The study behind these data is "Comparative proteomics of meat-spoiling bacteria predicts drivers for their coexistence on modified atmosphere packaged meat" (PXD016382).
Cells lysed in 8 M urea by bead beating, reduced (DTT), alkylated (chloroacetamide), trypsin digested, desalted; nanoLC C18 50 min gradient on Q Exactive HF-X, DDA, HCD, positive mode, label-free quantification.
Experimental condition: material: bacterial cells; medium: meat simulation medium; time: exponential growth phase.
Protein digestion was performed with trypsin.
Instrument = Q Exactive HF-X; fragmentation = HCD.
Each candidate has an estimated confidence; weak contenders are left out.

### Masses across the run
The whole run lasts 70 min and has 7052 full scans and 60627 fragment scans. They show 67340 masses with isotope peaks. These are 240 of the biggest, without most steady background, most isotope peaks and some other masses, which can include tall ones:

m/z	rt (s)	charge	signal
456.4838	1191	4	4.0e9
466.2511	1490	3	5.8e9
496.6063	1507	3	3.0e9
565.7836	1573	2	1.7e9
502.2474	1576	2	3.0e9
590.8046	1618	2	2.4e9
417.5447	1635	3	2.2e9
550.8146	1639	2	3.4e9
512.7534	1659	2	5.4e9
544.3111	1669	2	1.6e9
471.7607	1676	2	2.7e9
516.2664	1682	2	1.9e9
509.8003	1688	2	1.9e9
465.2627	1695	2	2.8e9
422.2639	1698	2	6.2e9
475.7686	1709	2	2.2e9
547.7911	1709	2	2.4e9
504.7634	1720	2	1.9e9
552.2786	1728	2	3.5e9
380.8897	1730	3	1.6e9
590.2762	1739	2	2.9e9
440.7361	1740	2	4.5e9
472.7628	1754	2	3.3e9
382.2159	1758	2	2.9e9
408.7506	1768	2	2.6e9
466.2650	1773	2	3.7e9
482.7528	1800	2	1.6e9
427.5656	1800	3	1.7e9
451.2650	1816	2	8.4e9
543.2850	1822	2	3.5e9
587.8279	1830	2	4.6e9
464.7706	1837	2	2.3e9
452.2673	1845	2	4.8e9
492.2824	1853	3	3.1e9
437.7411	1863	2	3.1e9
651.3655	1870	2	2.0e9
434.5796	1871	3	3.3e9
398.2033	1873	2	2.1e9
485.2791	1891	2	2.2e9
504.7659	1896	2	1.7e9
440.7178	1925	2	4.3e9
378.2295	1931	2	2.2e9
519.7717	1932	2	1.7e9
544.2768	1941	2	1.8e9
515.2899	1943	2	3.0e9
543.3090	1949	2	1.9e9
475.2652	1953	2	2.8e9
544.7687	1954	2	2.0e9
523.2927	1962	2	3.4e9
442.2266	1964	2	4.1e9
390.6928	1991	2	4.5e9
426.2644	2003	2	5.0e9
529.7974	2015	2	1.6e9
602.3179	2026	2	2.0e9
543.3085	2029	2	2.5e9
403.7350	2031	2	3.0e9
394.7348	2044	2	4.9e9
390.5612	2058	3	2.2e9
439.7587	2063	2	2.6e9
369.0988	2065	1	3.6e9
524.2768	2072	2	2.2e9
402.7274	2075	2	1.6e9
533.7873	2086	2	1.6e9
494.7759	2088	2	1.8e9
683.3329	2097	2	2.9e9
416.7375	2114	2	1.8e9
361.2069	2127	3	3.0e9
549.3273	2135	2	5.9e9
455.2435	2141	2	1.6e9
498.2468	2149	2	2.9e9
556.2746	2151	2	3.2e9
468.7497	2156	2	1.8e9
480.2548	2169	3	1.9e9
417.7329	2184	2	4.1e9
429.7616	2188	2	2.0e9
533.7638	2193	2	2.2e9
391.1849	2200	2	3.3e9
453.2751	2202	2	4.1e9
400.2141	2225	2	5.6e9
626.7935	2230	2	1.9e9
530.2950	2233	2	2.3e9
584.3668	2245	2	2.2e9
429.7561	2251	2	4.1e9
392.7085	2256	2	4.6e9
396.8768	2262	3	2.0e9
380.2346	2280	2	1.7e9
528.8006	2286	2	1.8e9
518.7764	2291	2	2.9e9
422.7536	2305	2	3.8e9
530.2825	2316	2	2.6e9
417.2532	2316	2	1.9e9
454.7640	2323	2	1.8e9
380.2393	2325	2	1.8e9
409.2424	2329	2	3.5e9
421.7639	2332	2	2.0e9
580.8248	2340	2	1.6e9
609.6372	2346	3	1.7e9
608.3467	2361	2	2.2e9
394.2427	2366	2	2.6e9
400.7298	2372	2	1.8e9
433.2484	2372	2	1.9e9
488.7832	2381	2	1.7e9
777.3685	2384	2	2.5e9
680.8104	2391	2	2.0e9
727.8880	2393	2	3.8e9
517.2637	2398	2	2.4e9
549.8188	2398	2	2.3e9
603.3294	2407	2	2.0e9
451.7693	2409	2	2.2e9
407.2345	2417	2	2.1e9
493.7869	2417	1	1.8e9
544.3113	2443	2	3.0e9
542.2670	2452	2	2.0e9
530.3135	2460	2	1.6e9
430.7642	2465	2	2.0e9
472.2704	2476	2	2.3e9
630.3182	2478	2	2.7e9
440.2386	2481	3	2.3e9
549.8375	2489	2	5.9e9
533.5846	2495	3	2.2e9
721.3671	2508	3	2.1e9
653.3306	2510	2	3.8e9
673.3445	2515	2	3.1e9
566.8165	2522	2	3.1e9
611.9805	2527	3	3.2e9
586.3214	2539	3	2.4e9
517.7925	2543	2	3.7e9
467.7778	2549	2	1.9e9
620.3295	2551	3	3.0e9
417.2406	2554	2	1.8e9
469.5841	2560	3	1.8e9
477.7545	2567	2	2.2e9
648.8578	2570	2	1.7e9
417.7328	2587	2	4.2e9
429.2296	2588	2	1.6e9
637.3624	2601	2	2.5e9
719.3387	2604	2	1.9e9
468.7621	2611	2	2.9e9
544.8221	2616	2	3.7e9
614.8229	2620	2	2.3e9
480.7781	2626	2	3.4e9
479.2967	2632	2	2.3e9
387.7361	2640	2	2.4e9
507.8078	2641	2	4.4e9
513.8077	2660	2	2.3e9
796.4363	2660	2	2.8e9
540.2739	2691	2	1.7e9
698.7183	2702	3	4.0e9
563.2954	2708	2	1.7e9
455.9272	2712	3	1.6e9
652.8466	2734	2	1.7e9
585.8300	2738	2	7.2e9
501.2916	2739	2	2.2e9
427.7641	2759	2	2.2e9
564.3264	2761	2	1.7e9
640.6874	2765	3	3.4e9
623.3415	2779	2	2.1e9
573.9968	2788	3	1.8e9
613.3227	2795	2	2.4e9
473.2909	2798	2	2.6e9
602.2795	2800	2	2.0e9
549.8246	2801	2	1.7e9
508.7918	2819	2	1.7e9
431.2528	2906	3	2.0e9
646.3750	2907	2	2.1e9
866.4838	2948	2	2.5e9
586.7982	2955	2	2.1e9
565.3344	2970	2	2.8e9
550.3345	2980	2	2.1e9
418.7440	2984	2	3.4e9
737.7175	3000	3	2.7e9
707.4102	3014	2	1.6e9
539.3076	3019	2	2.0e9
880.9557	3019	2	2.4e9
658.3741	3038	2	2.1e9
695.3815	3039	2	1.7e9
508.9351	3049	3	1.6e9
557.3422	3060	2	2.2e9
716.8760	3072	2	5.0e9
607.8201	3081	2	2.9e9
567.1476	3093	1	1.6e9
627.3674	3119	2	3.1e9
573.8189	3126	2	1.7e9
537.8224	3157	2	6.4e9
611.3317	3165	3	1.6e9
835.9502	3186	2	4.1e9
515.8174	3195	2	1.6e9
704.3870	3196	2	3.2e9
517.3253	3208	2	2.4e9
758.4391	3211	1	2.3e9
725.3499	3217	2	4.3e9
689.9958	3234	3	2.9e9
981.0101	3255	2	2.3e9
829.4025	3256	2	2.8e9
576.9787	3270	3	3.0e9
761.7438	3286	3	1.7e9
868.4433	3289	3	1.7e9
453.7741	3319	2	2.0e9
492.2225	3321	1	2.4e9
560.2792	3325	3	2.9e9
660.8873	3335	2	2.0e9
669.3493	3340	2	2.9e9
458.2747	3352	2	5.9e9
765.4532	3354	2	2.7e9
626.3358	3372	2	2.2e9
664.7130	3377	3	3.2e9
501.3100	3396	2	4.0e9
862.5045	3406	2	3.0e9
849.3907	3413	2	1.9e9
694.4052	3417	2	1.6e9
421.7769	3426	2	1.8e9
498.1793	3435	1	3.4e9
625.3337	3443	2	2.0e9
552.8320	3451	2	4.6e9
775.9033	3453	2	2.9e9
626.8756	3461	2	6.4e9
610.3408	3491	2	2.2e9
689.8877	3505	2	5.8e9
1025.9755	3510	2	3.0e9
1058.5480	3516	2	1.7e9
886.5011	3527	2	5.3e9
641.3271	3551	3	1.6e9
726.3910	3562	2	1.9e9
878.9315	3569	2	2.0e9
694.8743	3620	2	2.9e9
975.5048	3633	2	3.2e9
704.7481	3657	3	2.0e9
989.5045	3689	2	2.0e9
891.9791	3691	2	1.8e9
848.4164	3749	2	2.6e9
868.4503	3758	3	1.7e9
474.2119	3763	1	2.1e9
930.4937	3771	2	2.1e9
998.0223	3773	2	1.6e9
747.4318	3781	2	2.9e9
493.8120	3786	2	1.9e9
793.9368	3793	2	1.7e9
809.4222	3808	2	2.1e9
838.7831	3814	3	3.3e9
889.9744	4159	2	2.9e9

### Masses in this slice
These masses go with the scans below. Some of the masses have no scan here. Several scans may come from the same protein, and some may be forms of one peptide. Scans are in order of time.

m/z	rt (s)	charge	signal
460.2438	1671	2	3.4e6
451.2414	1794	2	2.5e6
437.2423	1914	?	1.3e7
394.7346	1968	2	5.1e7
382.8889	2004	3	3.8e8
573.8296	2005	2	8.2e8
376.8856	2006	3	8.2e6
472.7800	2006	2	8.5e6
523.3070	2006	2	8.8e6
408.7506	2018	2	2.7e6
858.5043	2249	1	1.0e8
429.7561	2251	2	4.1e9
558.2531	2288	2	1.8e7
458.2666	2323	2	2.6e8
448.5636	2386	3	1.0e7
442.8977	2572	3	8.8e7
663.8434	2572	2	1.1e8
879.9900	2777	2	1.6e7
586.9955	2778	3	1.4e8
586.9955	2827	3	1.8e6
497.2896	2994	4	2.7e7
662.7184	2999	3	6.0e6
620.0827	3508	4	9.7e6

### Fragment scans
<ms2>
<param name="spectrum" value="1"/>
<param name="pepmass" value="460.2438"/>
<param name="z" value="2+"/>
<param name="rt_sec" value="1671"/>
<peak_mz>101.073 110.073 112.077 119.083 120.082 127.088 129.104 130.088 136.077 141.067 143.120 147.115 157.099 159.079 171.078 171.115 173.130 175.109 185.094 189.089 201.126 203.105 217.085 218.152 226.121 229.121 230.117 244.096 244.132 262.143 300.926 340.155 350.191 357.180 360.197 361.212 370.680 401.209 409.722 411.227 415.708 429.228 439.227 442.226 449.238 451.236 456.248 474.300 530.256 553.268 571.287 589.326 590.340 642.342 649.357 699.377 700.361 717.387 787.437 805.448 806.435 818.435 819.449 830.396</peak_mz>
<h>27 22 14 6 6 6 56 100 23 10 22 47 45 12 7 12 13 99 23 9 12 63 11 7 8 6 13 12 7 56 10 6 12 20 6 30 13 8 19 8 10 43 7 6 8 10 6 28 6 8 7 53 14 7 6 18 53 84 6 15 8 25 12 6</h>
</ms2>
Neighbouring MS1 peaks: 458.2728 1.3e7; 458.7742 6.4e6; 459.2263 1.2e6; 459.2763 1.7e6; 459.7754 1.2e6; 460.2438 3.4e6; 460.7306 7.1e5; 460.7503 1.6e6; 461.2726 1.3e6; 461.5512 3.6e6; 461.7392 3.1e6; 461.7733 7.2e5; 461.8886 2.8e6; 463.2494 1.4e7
Candidates, best first:
- TTQDLVDK: 0.90
Source protein: Acyl carrier protein (acpP, A0AB35FXN4)
Fragment assignments: imm Q 101.073; y1-H2O 129.104; y1-NH3 130.088; y1 147.115; a2 175.109; b2-H2O 185.094; internal-DL-CO 201.126; b2 203.105; internal-DL 229.121; internal-TQ 230.117; internal-QD 244.096; y2-H2O 244.132; y2 262.143; y6-H2O^2+ 350.191; internal-QDL 357.180; y3 361.212; y7-NH3^2+ 401.209; y7^2+ 409.722; internal-QDLV 456.248; y4 474.300; y5 589.326; y6-H2O 699.377; y6-NH3 700.361; y6 717.387; y7 818.435

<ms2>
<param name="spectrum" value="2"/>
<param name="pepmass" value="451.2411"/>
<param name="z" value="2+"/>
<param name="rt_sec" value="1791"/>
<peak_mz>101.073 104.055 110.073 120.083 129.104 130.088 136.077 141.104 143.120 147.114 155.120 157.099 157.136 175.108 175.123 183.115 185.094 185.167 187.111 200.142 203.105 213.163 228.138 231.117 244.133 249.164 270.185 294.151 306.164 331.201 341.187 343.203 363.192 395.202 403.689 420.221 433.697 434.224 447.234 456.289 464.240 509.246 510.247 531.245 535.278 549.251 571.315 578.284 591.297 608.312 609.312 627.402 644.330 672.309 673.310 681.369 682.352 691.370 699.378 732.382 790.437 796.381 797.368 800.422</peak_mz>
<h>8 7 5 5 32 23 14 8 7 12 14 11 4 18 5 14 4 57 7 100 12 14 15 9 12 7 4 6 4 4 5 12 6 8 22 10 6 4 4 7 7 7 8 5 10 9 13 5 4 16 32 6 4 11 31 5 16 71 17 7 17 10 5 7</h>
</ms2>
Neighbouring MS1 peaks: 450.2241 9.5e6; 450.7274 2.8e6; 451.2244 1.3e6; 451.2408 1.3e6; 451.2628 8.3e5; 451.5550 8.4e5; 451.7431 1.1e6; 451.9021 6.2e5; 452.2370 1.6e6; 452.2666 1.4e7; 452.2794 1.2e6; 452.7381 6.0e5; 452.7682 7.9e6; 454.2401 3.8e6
Against scan 1, the neutral mass is about 18.01 Da lighter. The peaks in common include scan 1's b2 and y1. Shifted by that mass: that scan's y2 to 244.133, y3 to 343.203, y4 to 456.289, y5 to 571.315, y6 to 699.378.
Candidates, best first:
- TTQDLVD(-h2o)K: 0.90
Source protein: Acyl carrier protein (acpP, A0AB35FXN4)
Fragment assignments: imm Q 101.073; y1-H2O 129.104; y1-NH3 130.088; y1 147.114; a2 175.108; b2-H2O 185.094; b2 203.105; y2 244.133; y6-H2O^2+ 341.187; y3 343.203; y4 456.289; y5 571.315; y6-H2O 681.369; y6-NH3 682.352; y6 699.378; y7 800.422

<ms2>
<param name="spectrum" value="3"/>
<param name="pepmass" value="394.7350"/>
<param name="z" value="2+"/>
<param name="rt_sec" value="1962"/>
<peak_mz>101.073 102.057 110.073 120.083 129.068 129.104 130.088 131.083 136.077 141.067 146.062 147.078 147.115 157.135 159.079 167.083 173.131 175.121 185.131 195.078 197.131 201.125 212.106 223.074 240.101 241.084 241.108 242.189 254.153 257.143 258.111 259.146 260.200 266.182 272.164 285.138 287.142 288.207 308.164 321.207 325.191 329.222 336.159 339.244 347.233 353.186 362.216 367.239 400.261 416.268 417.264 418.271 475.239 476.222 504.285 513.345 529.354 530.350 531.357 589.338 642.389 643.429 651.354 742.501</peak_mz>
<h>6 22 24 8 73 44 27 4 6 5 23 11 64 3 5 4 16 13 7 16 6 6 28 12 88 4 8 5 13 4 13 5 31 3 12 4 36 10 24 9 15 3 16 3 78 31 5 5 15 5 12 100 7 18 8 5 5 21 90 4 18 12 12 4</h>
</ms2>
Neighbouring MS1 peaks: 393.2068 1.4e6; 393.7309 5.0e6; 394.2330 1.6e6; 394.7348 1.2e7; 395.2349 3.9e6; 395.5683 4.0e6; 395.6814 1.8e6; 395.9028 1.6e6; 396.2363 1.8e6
Candidates, best first:
- EQLASLK: 0.90
Fragment assignments: imm Q 101.073; a1 102.057; y1-H2O 129.104; y1-NH3 130.088; internal-AS-CO 131.083; internal-AS-H2O 141.067; y1 147.115; internal-LA-CO 157.135; internal-AS 159.079; internal-LA 185.131; y4-NH3^2+ 201.125; b2-H2O 240.101; b2-NH3 241.084; y2-H2O 242.189; internal-LAS-H2O 254.153; b2 258.111; y2 260.200; y5^2+ 266.182; internal-LAS 272.164; y6-H2O^2+ 321.207; y3-H2O 329.222; y3 347.233; b3-H2O 353.186; y4-H2O 400.261; y4 418.271; y5-H2O 513.345; y5 531.357; y6-NH3 642.389
Looks chimeric with: ANGAEVLINRK (3+, m/z 395.57): y3 417.264; y4 530.350; y5 643.429; y6 742.501

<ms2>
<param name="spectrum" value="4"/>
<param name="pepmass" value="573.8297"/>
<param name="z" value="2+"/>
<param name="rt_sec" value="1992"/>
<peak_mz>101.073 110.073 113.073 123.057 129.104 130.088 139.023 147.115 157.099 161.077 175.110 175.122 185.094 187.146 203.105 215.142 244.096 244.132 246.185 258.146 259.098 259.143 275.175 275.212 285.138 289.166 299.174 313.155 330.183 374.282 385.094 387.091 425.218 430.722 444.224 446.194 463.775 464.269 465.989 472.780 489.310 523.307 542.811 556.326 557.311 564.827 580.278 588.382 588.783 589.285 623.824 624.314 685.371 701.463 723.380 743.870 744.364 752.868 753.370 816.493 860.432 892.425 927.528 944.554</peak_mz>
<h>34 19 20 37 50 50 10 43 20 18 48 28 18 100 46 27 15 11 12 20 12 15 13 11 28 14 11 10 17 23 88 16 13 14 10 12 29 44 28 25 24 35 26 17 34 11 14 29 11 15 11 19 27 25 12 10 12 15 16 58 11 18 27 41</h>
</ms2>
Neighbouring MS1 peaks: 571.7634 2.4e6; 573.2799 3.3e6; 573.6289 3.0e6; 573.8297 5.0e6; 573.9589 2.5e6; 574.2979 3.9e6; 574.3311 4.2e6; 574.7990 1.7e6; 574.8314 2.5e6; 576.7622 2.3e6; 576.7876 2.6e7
Compared with scan 1, this peptide measures about 227.17 Da heavier. The peaks in common include scan 1's b2 and y1. Moved by the same mass: that scan's y2 to 489.310 (y4 here), y3 to 588.382 (y5 here), y4 to 701.463 (y6 here), y5 to 816.493 (y7 here), y6 to 944.554 (y8 here).
Candidates, best first:
- TTQDLVDKVK: 0.99
Source protein: Acyl carrier protein (acpP, A0AB35FXN4)
Fragment assignments: imm Q 101.073; y1-H2O 129.104; y1-NH3 130.088; y1 147.115; a2 175.110; b2-H2O 185.094; b2 203.105; y2 246.185; b3-H2O 313.155; y3 374.282; b4 446.194; y8-H2O^2+ 463.775; y8-NH3^2+ 464.269; y8^2+ 472.780; y4 489.310; y9^2+ 523.307; prec-H2O^2+ 564.827; y5 588.382; y6 701.463; y7 816.493; y8-NH3 927.528; y8 944.554

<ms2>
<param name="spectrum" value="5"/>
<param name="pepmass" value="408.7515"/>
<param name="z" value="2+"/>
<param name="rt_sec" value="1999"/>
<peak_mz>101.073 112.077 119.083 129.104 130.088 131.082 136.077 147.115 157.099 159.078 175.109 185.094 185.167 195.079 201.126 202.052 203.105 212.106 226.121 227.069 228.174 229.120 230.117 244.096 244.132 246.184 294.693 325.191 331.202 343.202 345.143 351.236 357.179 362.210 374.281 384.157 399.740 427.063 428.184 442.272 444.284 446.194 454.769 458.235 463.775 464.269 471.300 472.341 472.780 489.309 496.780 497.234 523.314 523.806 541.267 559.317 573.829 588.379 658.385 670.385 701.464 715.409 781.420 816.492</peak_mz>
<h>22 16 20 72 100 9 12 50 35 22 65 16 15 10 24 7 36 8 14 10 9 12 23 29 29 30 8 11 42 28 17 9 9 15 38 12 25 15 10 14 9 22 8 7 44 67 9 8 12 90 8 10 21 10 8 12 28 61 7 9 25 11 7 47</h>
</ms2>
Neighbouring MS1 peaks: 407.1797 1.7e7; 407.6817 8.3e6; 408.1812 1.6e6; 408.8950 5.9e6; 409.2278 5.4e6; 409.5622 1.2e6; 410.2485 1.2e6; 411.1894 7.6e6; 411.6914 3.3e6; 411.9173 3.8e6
Against scan 4, this peptide measures about 330.16 Da lighter. Shared peaks include that scan's y1, y2, y3, y4, y5 and y6.
Candidates, best first:
- DLVDKVK: 0.99
Source protein: Acyl carrier protein (acpP, A0AB35FXN4)
Fragment assignments: y1-H2O 129.104; y1-NH3 130.088; y1 147.115; a2 201.126; y2-H2O 228.174; b2 229.120; y2 246.184; y5^2+ 294.693; internal-VDK 343.202; y6^2+ 351.236; y3 374.281; internal-VDKV 442.272; y4-H2O 471.300; y4 489.309; y5 588.379; b6 670.385; y6 701.464; prec 816.492

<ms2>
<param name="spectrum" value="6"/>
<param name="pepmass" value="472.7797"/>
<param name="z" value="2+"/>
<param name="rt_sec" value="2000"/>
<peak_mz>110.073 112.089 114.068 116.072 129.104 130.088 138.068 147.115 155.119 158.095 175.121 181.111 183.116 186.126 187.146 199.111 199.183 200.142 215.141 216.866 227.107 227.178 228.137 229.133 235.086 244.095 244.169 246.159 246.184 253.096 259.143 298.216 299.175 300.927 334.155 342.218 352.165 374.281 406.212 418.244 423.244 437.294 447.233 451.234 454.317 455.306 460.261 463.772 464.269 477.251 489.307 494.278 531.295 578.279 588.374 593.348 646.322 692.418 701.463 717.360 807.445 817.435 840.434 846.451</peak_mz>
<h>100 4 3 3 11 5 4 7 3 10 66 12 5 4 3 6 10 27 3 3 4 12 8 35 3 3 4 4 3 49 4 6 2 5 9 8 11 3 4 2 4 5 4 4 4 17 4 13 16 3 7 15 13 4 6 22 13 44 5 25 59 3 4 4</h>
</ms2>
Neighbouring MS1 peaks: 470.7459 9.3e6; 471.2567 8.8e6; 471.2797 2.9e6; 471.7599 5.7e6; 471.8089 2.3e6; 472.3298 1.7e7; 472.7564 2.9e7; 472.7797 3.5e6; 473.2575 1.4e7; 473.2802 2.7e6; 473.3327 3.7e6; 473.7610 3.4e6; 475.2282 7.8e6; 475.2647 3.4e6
Compared with scan 5, the neutral mass is about 128.06 Da heavier. The peaks in common include scan 5's y1, y2, y3, y4, y5 and y6.
Candidates, best first:
- QDLVDKVK: 0.90
Source protein: Acyl carrier protein (acpP, A0AB35FXN4)
Fragment assignments: y1-H2O 129.104; y1-NH3 130.088; y1 147.115; b2 244.095; y2 246.184; y3 374.281; prec-H2O^2+ 463.772; prec-NH3^2+ 464.269; y4 489.307; y5 588.374; y6 701.463

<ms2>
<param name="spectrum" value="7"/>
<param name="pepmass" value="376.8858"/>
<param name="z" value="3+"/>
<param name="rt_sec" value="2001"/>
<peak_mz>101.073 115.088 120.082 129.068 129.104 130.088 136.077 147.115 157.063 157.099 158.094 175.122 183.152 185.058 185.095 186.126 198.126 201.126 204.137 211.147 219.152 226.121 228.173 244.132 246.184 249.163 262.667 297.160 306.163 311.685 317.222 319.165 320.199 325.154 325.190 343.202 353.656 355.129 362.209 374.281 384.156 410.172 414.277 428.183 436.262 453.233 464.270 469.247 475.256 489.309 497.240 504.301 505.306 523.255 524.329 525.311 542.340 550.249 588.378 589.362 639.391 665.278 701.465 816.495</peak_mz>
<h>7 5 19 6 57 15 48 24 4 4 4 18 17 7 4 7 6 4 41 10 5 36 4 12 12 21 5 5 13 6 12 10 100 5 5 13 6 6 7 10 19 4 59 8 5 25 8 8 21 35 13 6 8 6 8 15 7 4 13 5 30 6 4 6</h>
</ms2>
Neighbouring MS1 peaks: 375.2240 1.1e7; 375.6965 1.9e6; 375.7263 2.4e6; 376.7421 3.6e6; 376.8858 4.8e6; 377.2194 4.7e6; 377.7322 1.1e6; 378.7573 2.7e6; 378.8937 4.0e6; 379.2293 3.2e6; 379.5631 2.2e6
Candidates, best first:
- T(-h2o)TQDLVDKVK: 0.45
- TT(-h2o)QDLVDKVK: 0.45
Same sequence; the site is what is uncertain.
Source protein: Acyl carrier protein (acpP, A0AB35FXN4)
Fragment assignments (best match): imm Q 101.073; y1-H2O 129.104; y1-NH3 130.088; y1 147.115; a2 157.099; b2 185.095; y2-H2O 228.173; y2 246.184; y3 374.281; b4-H2O 410.172; b4 428.183; y8-NH3^2+ 464.270; y4 489.309; b5-H2O 523.255; y5 588.378; y6 701.465; y7 816.495

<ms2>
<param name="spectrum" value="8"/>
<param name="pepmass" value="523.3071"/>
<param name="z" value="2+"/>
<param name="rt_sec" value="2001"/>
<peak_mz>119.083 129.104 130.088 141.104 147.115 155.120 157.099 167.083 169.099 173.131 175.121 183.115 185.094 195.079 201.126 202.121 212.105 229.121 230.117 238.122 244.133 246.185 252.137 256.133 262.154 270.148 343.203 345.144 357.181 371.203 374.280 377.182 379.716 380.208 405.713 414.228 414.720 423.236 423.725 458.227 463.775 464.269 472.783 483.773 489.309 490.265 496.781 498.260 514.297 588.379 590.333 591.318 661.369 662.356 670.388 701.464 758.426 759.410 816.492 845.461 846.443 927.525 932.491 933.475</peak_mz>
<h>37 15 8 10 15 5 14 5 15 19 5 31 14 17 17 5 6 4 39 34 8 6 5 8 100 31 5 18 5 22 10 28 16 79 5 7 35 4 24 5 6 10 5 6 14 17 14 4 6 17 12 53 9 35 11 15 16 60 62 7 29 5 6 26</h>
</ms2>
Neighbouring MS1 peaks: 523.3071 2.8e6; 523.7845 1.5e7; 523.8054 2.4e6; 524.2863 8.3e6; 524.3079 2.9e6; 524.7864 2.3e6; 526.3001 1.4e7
Against scan 4, this peptide measures about 101.05 Da lighter. The two peak together, so the shorter may have broken off the longer in the ion source. Shared peaks include that scan's y1, y2, y3, y4, y5, y6, y7 and y8^2+. Moved by the same mass: scan 4's b4 to 345.144 (b3 here).
Candidates, best first:
- TQDLVDKVK: 0.99
Source protein: Acyl carrier protein (acpP, A0AB35FXN4)
Fragment assignments: y1-H2O 129.104; y1-NH3 130.088; y1 147.115; a2 202.121; b2-H2O 212.105; b2 230.117; y2 246.185; internal-VDK 343.203; b3 345.144; internal-QDL 357.181; y3 374.280; b4 458.227; y8-H2O^2+ 463.775; y8-NH3^2+ 464.269; y8^2+ 472.783; y4 489.309; prec-H2O^2+ 514.297; y5 588.379; y6 701.464; y7 816.492; y8-NH3 927.525

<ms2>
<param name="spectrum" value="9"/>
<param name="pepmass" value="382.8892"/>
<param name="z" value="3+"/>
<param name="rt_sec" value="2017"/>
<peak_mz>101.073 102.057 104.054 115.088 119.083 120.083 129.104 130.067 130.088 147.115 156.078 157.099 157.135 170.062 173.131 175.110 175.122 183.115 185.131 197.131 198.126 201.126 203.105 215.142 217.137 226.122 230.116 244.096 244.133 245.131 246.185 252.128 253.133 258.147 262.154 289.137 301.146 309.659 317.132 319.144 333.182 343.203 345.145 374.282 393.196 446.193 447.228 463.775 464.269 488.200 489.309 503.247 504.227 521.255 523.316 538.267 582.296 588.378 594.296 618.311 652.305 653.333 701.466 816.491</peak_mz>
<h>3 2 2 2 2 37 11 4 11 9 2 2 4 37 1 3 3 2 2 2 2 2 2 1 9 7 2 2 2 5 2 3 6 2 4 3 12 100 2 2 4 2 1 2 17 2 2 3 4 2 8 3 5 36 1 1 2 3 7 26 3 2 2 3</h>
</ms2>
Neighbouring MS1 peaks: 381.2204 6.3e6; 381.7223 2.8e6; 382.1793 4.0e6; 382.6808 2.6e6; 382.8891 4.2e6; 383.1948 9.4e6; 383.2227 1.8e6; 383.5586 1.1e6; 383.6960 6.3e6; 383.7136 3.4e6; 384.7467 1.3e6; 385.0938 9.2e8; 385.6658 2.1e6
Same neutral mass as scan 4, at another charge and at about the same time. Shared peaks include scan 4's b4, y1, y2, y3, y4, y5, y6 and y7.
Candidates, best first:
- TTQDLVDKVK: 0.90
Source protein: Acyl carrier protein (acpP, A0AB35FXN4)
Fragment assignments: imm Q 101.073; y1-H2O 129.104; y1-NH3 130.088; y1 147.115; a2 175.110; b2 203.105; y2 246.185; y3 374.282; b4 446.193; y8-H2O^2+ 463.775; y8-NH3^2+ 464.269; y4 489.309; y5 588.378; y6 701.466; y7 816.491

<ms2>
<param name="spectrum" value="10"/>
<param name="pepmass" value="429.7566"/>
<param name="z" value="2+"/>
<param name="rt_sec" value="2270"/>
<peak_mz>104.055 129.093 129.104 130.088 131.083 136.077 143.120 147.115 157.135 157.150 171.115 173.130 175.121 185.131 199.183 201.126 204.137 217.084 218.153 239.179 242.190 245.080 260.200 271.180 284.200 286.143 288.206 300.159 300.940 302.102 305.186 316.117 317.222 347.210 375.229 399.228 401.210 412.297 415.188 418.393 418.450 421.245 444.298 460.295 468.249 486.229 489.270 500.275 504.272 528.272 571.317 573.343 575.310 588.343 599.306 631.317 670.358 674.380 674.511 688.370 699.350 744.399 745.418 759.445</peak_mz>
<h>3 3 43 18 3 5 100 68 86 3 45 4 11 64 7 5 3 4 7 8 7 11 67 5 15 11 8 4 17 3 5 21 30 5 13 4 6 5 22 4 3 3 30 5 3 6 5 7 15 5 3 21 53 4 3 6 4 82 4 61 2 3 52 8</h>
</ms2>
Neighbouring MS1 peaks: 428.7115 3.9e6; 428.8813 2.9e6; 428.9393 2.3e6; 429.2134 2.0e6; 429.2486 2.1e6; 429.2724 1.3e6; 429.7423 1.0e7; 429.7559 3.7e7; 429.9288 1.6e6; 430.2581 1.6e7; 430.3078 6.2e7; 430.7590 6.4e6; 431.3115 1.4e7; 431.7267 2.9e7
Candidates, best first:
- LAVAEDIK: 0.99
Source protein: Acyl carrier protein (acpP, A0AB35FXN4)
Fragment assignments: y1-H2O 129.104; y1-NH3 130.088; internal-AV-CO 143.120; y1 147.115; a2 157.135; internal-AV 171.115; b2 185.131; internal-ED-CO 217.084; y2-H2O 242.190; internal-ED 245.080; y2 260.200; b3 284.200; internal-VAE 300.159; internal-AED 316.117; y3 375.229; internal-VAED 415.188; prec-NH3^2+ 421.245; y4 504.272; a6 571.317; y5 575.310; b6 599.306; y6 674.380; y7 745.418

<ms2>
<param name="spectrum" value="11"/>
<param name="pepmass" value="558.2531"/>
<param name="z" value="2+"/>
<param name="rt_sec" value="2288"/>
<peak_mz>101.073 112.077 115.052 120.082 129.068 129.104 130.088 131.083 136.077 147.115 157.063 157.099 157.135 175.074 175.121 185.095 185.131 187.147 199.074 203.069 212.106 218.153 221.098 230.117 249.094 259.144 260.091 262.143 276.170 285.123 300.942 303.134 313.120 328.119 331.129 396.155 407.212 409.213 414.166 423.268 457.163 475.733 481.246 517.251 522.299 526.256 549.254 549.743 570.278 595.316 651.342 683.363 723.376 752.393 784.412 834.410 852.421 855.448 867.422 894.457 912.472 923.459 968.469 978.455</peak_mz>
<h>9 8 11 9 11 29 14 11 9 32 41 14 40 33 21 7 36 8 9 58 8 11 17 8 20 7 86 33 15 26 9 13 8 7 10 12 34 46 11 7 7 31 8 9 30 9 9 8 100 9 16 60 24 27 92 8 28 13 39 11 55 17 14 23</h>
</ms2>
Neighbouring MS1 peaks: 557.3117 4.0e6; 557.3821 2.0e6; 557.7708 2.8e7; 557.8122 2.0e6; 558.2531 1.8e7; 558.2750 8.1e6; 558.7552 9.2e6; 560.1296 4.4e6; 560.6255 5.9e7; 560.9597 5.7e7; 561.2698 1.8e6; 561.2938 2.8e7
Candidates, best first:
- M(ox)TDTEIFDK: 0.90
Source protein: Acyl carrier protein (acpP, A0AB35FXN4)
Fragment assignments: imm F 120.082; y1-H2O 129.104; y1-NH3 130.088; y1 147.115; b2-CH4SO 185.095; a2 221.098; b2 249.094; y2 262.143; y3 409.213; y8-H2O^2+ 475.733; y4 522.299; prec-CH4SO^2+ 526.256; prec-H2O^2+ 549.254; prec-NH3^2+ 549.743; y5 651.342; y6 752.393; y7 867.422; y8 968.469
Looks chimeric with: SDGATLYMTR (2+, m/z 557.77): y1 175.121; b2 203.069; b3 260.091; y2 276.170; b4 331.129; y3 407.212; y4 570.278; y5 683.363; y6 784.412; y7 855.448; y8 912.472

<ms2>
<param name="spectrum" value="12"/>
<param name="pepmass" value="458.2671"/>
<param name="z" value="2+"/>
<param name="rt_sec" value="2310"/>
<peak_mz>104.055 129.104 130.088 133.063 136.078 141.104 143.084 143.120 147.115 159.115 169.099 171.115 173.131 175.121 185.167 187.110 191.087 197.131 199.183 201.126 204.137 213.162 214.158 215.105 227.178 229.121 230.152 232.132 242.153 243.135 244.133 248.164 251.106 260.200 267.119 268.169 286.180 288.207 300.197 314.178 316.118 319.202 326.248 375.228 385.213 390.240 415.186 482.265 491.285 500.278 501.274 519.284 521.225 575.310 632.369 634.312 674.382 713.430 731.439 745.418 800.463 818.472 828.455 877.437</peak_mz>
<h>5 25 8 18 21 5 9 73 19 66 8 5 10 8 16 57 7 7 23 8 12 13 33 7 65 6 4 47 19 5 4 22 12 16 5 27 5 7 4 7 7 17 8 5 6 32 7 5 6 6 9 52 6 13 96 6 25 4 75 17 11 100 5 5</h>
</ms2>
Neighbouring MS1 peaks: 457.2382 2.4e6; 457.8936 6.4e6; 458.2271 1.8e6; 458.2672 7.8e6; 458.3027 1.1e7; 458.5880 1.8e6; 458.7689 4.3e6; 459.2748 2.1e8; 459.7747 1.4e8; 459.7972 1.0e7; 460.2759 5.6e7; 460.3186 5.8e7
Relative to scan 10, this peptide measures about 57.02 Da heavier. Recurring here: scan 10's y1, y2, y3, y5, y6 and y7. Moved by the same mass: that scan's b2 to 242.153.
Candidates, best first:
- (cam)-LAVAEDIK: 0.70
Source protein: Acyl carrier protein (acpP, A0AB35FXN4), if the peptide is right
Fragment assignments: y1-H2O 129.104; y1-NH3 130.088; a1 143.120; y1 147.115; b1 171.115; a2 214.158; b2 242.153; y2 260.200; y3 375.228; y5 575.310; y6 674.382; y7 745.418

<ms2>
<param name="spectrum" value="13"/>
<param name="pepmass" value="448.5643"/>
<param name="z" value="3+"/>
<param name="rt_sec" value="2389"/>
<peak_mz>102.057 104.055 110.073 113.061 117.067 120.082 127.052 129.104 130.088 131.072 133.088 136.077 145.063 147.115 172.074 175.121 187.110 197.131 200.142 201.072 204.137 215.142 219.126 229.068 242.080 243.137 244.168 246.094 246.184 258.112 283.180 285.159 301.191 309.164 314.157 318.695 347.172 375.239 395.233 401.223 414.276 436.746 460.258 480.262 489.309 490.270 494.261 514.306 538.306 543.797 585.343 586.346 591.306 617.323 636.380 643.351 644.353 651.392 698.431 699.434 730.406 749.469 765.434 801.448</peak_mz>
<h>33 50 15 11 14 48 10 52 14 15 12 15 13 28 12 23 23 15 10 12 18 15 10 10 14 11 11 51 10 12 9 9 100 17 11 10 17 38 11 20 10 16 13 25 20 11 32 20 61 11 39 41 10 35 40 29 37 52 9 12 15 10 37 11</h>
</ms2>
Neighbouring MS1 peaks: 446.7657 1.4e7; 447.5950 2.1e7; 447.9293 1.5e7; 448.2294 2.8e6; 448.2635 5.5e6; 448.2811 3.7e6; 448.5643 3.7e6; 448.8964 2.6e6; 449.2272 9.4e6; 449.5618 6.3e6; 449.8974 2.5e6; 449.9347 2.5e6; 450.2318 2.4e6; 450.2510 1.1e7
Candidates, best first:
- M(ox)TDTEIFDKVK as its M+1 isotope: 0.90
Source protein: Acyl carrier protein (acpP, A0AB35FXN4)
Fragment assignments: imm E 102.057; imm M 104.055; imm F 120.082; y1-H2O 129.104; y1-NH3 130.088; y1 147.115; y2 246.184; y5^2+ 318.695; y6^2+ 375.239; y4 489.309; y5 636.380; y6 749.469

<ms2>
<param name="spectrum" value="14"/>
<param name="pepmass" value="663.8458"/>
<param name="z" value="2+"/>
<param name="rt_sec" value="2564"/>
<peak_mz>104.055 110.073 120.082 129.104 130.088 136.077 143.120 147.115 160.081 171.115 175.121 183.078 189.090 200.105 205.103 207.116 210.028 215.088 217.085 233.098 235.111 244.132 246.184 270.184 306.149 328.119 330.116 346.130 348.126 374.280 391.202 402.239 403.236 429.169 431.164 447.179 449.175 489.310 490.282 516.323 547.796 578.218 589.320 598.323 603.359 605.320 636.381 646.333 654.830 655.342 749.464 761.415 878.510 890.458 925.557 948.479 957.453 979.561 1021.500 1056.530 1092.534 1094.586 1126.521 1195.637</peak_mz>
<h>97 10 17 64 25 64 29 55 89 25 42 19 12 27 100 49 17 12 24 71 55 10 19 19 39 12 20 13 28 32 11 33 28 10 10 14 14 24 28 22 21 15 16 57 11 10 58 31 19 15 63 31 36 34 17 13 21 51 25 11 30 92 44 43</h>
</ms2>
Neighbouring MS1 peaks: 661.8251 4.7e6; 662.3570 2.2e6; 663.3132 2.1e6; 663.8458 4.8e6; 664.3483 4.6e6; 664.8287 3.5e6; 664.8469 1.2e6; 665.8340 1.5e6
Candidates, best first:
- MTDTEIFDKVK: 0.99
Source protein: Acyl carrier protein (acpP, A0AB35FXN4)
Fragment assignments: imm M 104.055; imm F 120.082; y1-H2O 129.104; y1-NH3 130.088; y1 147.115; internal-TD-CO 189.090; a2 205.103; b2-H2O 215.088; internal-TD 217.085; b2 233.098; internal-DK 244.132; y2 246.184; internal-DTE-H2O 328.119; b3-H2O 330.116; internal-DTE 346.130; b3 348.126; y3 374.280; internal-FDK 391.202; b4-H2O 431.164; internal-TDTE 447.179; b4 449.175; y4 489.310; y8^2+ 490.282; y9^2+ 547.796; b5 578.218; y10-H2O^2+ 589.320; y10^2+ 598.323; y5 636.381; y6 749.464; y7 878.510; y8 979.561; y9 1094.586; y10 1195.637
Looks chimeric with: YAAMEGVDETIK (2+, m/z 663.82): b2 235.111; b3 306.149; y5 605.320; y7 761.415; y8 890.458; y9 1021.500; y10 1092.534

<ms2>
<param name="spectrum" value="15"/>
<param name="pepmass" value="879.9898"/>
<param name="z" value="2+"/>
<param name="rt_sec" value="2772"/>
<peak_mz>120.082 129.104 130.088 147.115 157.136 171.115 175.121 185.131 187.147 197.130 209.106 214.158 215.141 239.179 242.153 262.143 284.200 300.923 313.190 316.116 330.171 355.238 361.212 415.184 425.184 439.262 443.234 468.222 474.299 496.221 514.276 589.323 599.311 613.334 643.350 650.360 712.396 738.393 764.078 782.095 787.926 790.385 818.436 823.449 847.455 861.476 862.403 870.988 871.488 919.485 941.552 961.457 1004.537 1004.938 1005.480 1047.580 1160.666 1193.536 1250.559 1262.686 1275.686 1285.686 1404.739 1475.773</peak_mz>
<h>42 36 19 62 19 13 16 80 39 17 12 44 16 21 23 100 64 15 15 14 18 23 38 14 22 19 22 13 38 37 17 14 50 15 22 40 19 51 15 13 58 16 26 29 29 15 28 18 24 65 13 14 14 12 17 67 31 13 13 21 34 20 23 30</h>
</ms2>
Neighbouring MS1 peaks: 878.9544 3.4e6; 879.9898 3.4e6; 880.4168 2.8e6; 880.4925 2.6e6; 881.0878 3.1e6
Compared with scan 1, this peptide measures about 839.49 Da heavier. The peaks in common include scan 1's y1, y2, y3, y4, y5 and y7.
Candidates, best first:
- LAVAEDIKTTQDLVDK: 0.99
Source protein: Acyl carrier protein (acpP, A0AB35FXN4)
Fragment assignments: y1-H2O 129.104; y1-NH3 130.088; y1 147.115; a2 157.136; internal-AV 171.115; b2 185.131; internal-AVA 242.153; y2 262.143; b3 284.200; internal-AED 316.116; b4 355.238; y3 361.212; internal-VAED 415.184; y4 474.299; y5 589.323; b6 599.311; b7 712.396; y13^2+ 738.393; y14^2+ 787.926; y7 818.436; y15^2+ 823.449; prec-H2O^2+ 870.988; prec-H2O^2+ isotope 871.488; y8 919.485; y9 1047.580; y10 1160.666; y11 1275.686; b12 1285.686; y12 1404.739; y13 1475.773

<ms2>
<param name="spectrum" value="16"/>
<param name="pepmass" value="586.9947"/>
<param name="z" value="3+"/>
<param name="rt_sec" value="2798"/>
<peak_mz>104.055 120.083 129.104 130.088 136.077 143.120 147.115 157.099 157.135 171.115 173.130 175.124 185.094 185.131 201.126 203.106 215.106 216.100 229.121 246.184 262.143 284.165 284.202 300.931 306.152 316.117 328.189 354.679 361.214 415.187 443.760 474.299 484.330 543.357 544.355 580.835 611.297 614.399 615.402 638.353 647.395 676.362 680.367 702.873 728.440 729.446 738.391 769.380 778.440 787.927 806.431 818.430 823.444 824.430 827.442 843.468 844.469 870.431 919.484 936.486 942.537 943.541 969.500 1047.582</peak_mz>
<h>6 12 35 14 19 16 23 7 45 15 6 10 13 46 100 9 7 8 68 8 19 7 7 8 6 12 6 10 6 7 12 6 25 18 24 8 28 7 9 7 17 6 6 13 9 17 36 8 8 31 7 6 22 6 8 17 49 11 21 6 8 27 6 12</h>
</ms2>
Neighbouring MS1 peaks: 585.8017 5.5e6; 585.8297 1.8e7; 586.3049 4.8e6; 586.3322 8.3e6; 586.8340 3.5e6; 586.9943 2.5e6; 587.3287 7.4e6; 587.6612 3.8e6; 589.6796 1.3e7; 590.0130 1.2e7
Same neutral mass as scan 15, at another charge and at about the same time. The peaks in common include that scan's y3, y4, y7, y8, y9, y13^2+, y14^2+ and y15^2+.
Candidates, best first:
- LAVAEDIKTTQDLVDK: 0.99
Source protein: Acyl carrier protein (acpP, A0AB35FXN4)
Fragment assignments: y1-H2O 129.104; y1-NH3 130.088; y1 147.115; a2 157.135; b2 185.131; y2 262.143; b3 284.202; internal-AED 316.117; internal-DLV 328.189; y3 361.214; internal-VAED 415.187; y4 474.299; y10^2+ 580.835; y11^2+ 638.353; y12^2+ 702.873; y13^2+ 738.391; y14^2+ 787.927; y7 818.430; y15^2+ 823.444; y8 919.484; y9 1047.582

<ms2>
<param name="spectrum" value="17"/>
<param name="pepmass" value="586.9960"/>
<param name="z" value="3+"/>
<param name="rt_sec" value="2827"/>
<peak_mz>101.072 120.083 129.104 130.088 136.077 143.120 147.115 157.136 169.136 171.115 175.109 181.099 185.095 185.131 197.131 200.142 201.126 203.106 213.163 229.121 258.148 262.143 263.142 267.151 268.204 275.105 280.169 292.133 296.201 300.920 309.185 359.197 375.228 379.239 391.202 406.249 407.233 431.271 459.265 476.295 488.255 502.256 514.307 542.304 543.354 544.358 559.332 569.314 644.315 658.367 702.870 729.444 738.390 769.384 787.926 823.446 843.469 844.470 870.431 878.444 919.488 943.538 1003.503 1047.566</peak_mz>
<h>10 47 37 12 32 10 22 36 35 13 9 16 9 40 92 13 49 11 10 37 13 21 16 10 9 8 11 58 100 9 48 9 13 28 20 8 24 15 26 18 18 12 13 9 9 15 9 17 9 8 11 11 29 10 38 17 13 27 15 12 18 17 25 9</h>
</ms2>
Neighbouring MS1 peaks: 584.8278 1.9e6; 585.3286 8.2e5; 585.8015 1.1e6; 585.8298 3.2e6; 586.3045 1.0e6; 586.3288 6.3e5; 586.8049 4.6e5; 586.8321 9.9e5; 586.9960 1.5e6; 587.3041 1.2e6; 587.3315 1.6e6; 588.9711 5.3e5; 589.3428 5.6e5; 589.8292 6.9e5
The same neutral mass as scan 15, in a different charge state. The peaks in common include scan 15's b2, y1, y2, y8, y13^2+, y14^2+ and y15^2+.
Candidates, best first:
- LAVAEDIKTTQDLVDK: 0.98
Source protein: Acyl carrier protein (acpP, A0AB35FXN4)
Fragment assignments: imm Q 101.072; y1-H2O 129.104; y1-NH3 130.088; y1 147.115; a2 157.136; b2 185.131; y2 262.143; y6^2+ 359.197; y12^2+ 702.870; y13^2+ 738.390; y14^2+ 787.926; y15^2+ 823.446; y8 919.488

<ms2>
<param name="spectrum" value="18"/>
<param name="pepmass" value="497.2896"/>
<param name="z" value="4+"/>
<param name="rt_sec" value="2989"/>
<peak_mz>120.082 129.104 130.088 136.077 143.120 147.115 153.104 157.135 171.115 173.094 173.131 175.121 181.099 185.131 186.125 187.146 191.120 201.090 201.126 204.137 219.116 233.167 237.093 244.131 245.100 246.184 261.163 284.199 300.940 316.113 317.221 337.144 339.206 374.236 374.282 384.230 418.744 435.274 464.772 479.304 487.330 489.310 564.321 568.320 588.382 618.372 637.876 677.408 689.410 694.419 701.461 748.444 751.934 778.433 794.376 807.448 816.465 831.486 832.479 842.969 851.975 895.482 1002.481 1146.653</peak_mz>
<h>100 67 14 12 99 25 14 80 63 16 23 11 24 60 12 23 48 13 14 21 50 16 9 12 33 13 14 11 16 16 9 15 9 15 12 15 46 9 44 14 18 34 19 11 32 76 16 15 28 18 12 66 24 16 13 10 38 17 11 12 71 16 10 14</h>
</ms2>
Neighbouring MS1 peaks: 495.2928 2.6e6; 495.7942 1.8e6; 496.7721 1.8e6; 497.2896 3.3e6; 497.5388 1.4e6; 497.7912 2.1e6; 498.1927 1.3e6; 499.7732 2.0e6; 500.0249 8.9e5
Relative to scan 17, the neutral mass is about 227.16 Da heavier. Recurring here: that scan's b2 and y1. Moved by the same mass, divided by the ion's charge: scan 17's y2 to 489.310 (y4 here), y8 to 1146.653 (y10 here), y13^2+ to 851.975 (y15^2+ here).
Candidates, best first:
- LAVAEDIKTTQDLVDKVK: 0.99
Source protein: Acyl carrier protein (acpP, A0AB35FXN4)
Fragment assignments: y1-H2O 129.104; y1-NH3 130.088; y1 147.115; a2 157.135; b2 185.131; y2 246.184; b3 284.199; y3 374.282; y4 489.310; y15^3+ 568.320; y5 588.382; y11^2+ 637.876; y12^2+ 694.419; y6 701.461; y13^2+ 751.934; y14-H2O^2+ 807.448; y15-H2O^2+ 842.969; y15^2+ 851.975; y10 1146.653

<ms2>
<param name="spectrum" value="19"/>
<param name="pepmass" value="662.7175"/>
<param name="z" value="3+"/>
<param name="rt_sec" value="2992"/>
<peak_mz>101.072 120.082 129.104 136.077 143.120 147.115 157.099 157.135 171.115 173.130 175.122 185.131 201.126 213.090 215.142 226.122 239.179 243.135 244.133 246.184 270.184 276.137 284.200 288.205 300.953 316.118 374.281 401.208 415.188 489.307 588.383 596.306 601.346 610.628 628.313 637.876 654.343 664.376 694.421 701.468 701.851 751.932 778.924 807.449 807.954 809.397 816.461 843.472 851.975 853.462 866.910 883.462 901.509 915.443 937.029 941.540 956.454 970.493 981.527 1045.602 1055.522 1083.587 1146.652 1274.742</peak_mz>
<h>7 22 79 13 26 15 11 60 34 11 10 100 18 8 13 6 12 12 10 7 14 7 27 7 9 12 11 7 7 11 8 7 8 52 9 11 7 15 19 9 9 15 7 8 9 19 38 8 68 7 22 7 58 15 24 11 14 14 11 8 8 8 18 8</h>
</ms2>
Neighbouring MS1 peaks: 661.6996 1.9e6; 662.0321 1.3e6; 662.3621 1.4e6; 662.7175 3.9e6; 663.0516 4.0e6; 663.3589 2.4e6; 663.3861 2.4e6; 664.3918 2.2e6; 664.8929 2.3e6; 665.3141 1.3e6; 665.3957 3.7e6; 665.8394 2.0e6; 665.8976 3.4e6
The same neutral mass as scan 18, in a different charge state and at about the same time. Recurring here: scan 18's y4, y5, y6, y10, y11^2+, y12^2+, y13^2+ and y15^2+.
Candidates, best first:
- LAVAEDIKTTQDLVDKVK: 0.99
Source protein: Acyl carrier protein (acpP, A0AB35FXN4)
Fragment assignments: imm Q 101.072; y1-H2O 129.104; internal-AV-CO 143.120; y1 147.115; a2 157.135; internal-AV 171.115; b2 185.131; internal-DK 244.133; y2 246.184; b3 284.200; internal-AED 316.118; y3 374.281; internal-VAED 415.188; y4 489.307; y5 588.383; y16^3+ 601.346; y11^2+ 637.876; y12^2+ 694.421; y6 701.468; y13^2+ 751.932; y14-H2O^2+ 807.449; y14-H2O^2+ isotope 807.954; y14^2+ 816.461; y15^2+ 851.975; y16^2+ 901.509; y17^2+ 937.029; b9 941.540; y9 1045.602; y10 1146.652; y11 1274.742

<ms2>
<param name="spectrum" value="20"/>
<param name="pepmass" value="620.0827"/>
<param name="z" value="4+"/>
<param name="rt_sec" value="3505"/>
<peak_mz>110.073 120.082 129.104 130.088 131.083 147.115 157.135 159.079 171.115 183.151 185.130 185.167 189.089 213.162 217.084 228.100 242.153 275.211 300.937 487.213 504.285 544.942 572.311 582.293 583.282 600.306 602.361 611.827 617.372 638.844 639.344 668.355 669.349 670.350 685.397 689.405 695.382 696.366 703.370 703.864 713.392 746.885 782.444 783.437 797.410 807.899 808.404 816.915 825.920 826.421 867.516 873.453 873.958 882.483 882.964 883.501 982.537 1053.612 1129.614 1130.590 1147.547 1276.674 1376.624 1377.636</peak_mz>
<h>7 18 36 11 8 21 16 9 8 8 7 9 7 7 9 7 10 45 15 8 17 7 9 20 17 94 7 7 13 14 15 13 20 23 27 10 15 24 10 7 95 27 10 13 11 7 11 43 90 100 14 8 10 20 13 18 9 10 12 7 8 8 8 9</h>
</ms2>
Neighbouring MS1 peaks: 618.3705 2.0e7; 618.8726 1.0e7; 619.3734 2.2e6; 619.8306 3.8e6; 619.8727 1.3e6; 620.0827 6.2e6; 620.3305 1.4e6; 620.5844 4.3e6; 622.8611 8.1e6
Candidates, best first:
- TPHSVSVKFTDFPYVGVWSPPK as its M+2 isotope: 0.50
Source protein: Aldose 1-epimerase family protein (RAK27_17895, A0AAW9KA81, Carnobacterium maltaromaticum), if the peptide is right
Fragment assignments: imm H 110.073; imm F 120.082; y1-H2O 129.104; y1-NH3 130.088; y1 147.115; y3^2+ 171.115; b11^2+ 600.306; y11^2+ 638.844; y11^2+ isotope 639.344; y6-H2O 695.382; y12^2+ 696.366; y6 713.392; y13^2+ 746.885; b16-NH3^2+ 873.453; b16-NH3^2+ isotope 873.958; y10 1129.614; y20-NH3^2+ 1130.590; y11 1276.674

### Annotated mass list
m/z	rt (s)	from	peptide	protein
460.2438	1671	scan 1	TTQDLVDK	acpP
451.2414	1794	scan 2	TTQDLVD(-h2o)K	acpP
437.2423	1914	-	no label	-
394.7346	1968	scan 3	EQLASLK	-
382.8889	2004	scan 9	TTQDLVDKVK	acpP
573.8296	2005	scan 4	TTQDLVDKVK	acpP
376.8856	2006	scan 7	T(-h2o)TQDLVDKVK (site uncertain)	acpP
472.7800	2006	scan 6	QDLVDKVK	acpP
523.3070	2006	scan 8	TQDLVDKVK	acpP
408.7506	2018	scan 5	DLVDKVK	acpP
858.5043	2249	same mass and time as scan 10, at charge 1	LAVAEDIK	acpP
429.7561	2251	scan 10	LAVAEDIK	acpP
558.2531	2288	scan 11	M(ox)TDTEIFDK	acpP
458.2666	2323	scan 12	(cam)-LAVAEDIK (uncertain)	acpP, if the peptide is right
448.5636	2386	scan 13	M(ox)TDTEIFDKVK as its M+1 isotope	acpP
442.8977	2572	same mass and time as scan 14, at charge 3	MTDTEIFDKVK	acpP
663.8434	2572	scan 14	MTDTEIFDKVK	acpP
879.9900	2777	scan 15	LAVAEDIKTTQDLVDK	acpP
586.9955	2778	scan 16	LAVAEDIKTTQDLVDK	acpP
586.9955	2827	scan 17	LAVAEDIKTTQDLVDK	acpP
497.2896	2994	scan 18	LAVAEDIKTTQDLVDKVK	acpP
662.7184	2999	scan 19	LAVAEDIKTTQDLVDKVK	acpP
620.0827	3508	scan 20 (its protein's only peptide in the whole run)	TPHSVSVKFTDFPYVGVWSPPK as its M+2 isotope (uncertain)	Aldose 1-epimerase family protein (A0AAW9KA81), if the peptide is right (rests on one peptide)

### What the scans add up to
- Scans 1, 2, 4, 5, 6, 7, 8, 9, 10, 11, 13, 14, 15, 16, 17, 18 and 19: 10 peptides of Acyl carrier protein (acpP, A0AB35FXN4). These scans cover residues 1-11 and 57-74 of its 79 residues. Scan 12 may belong here too.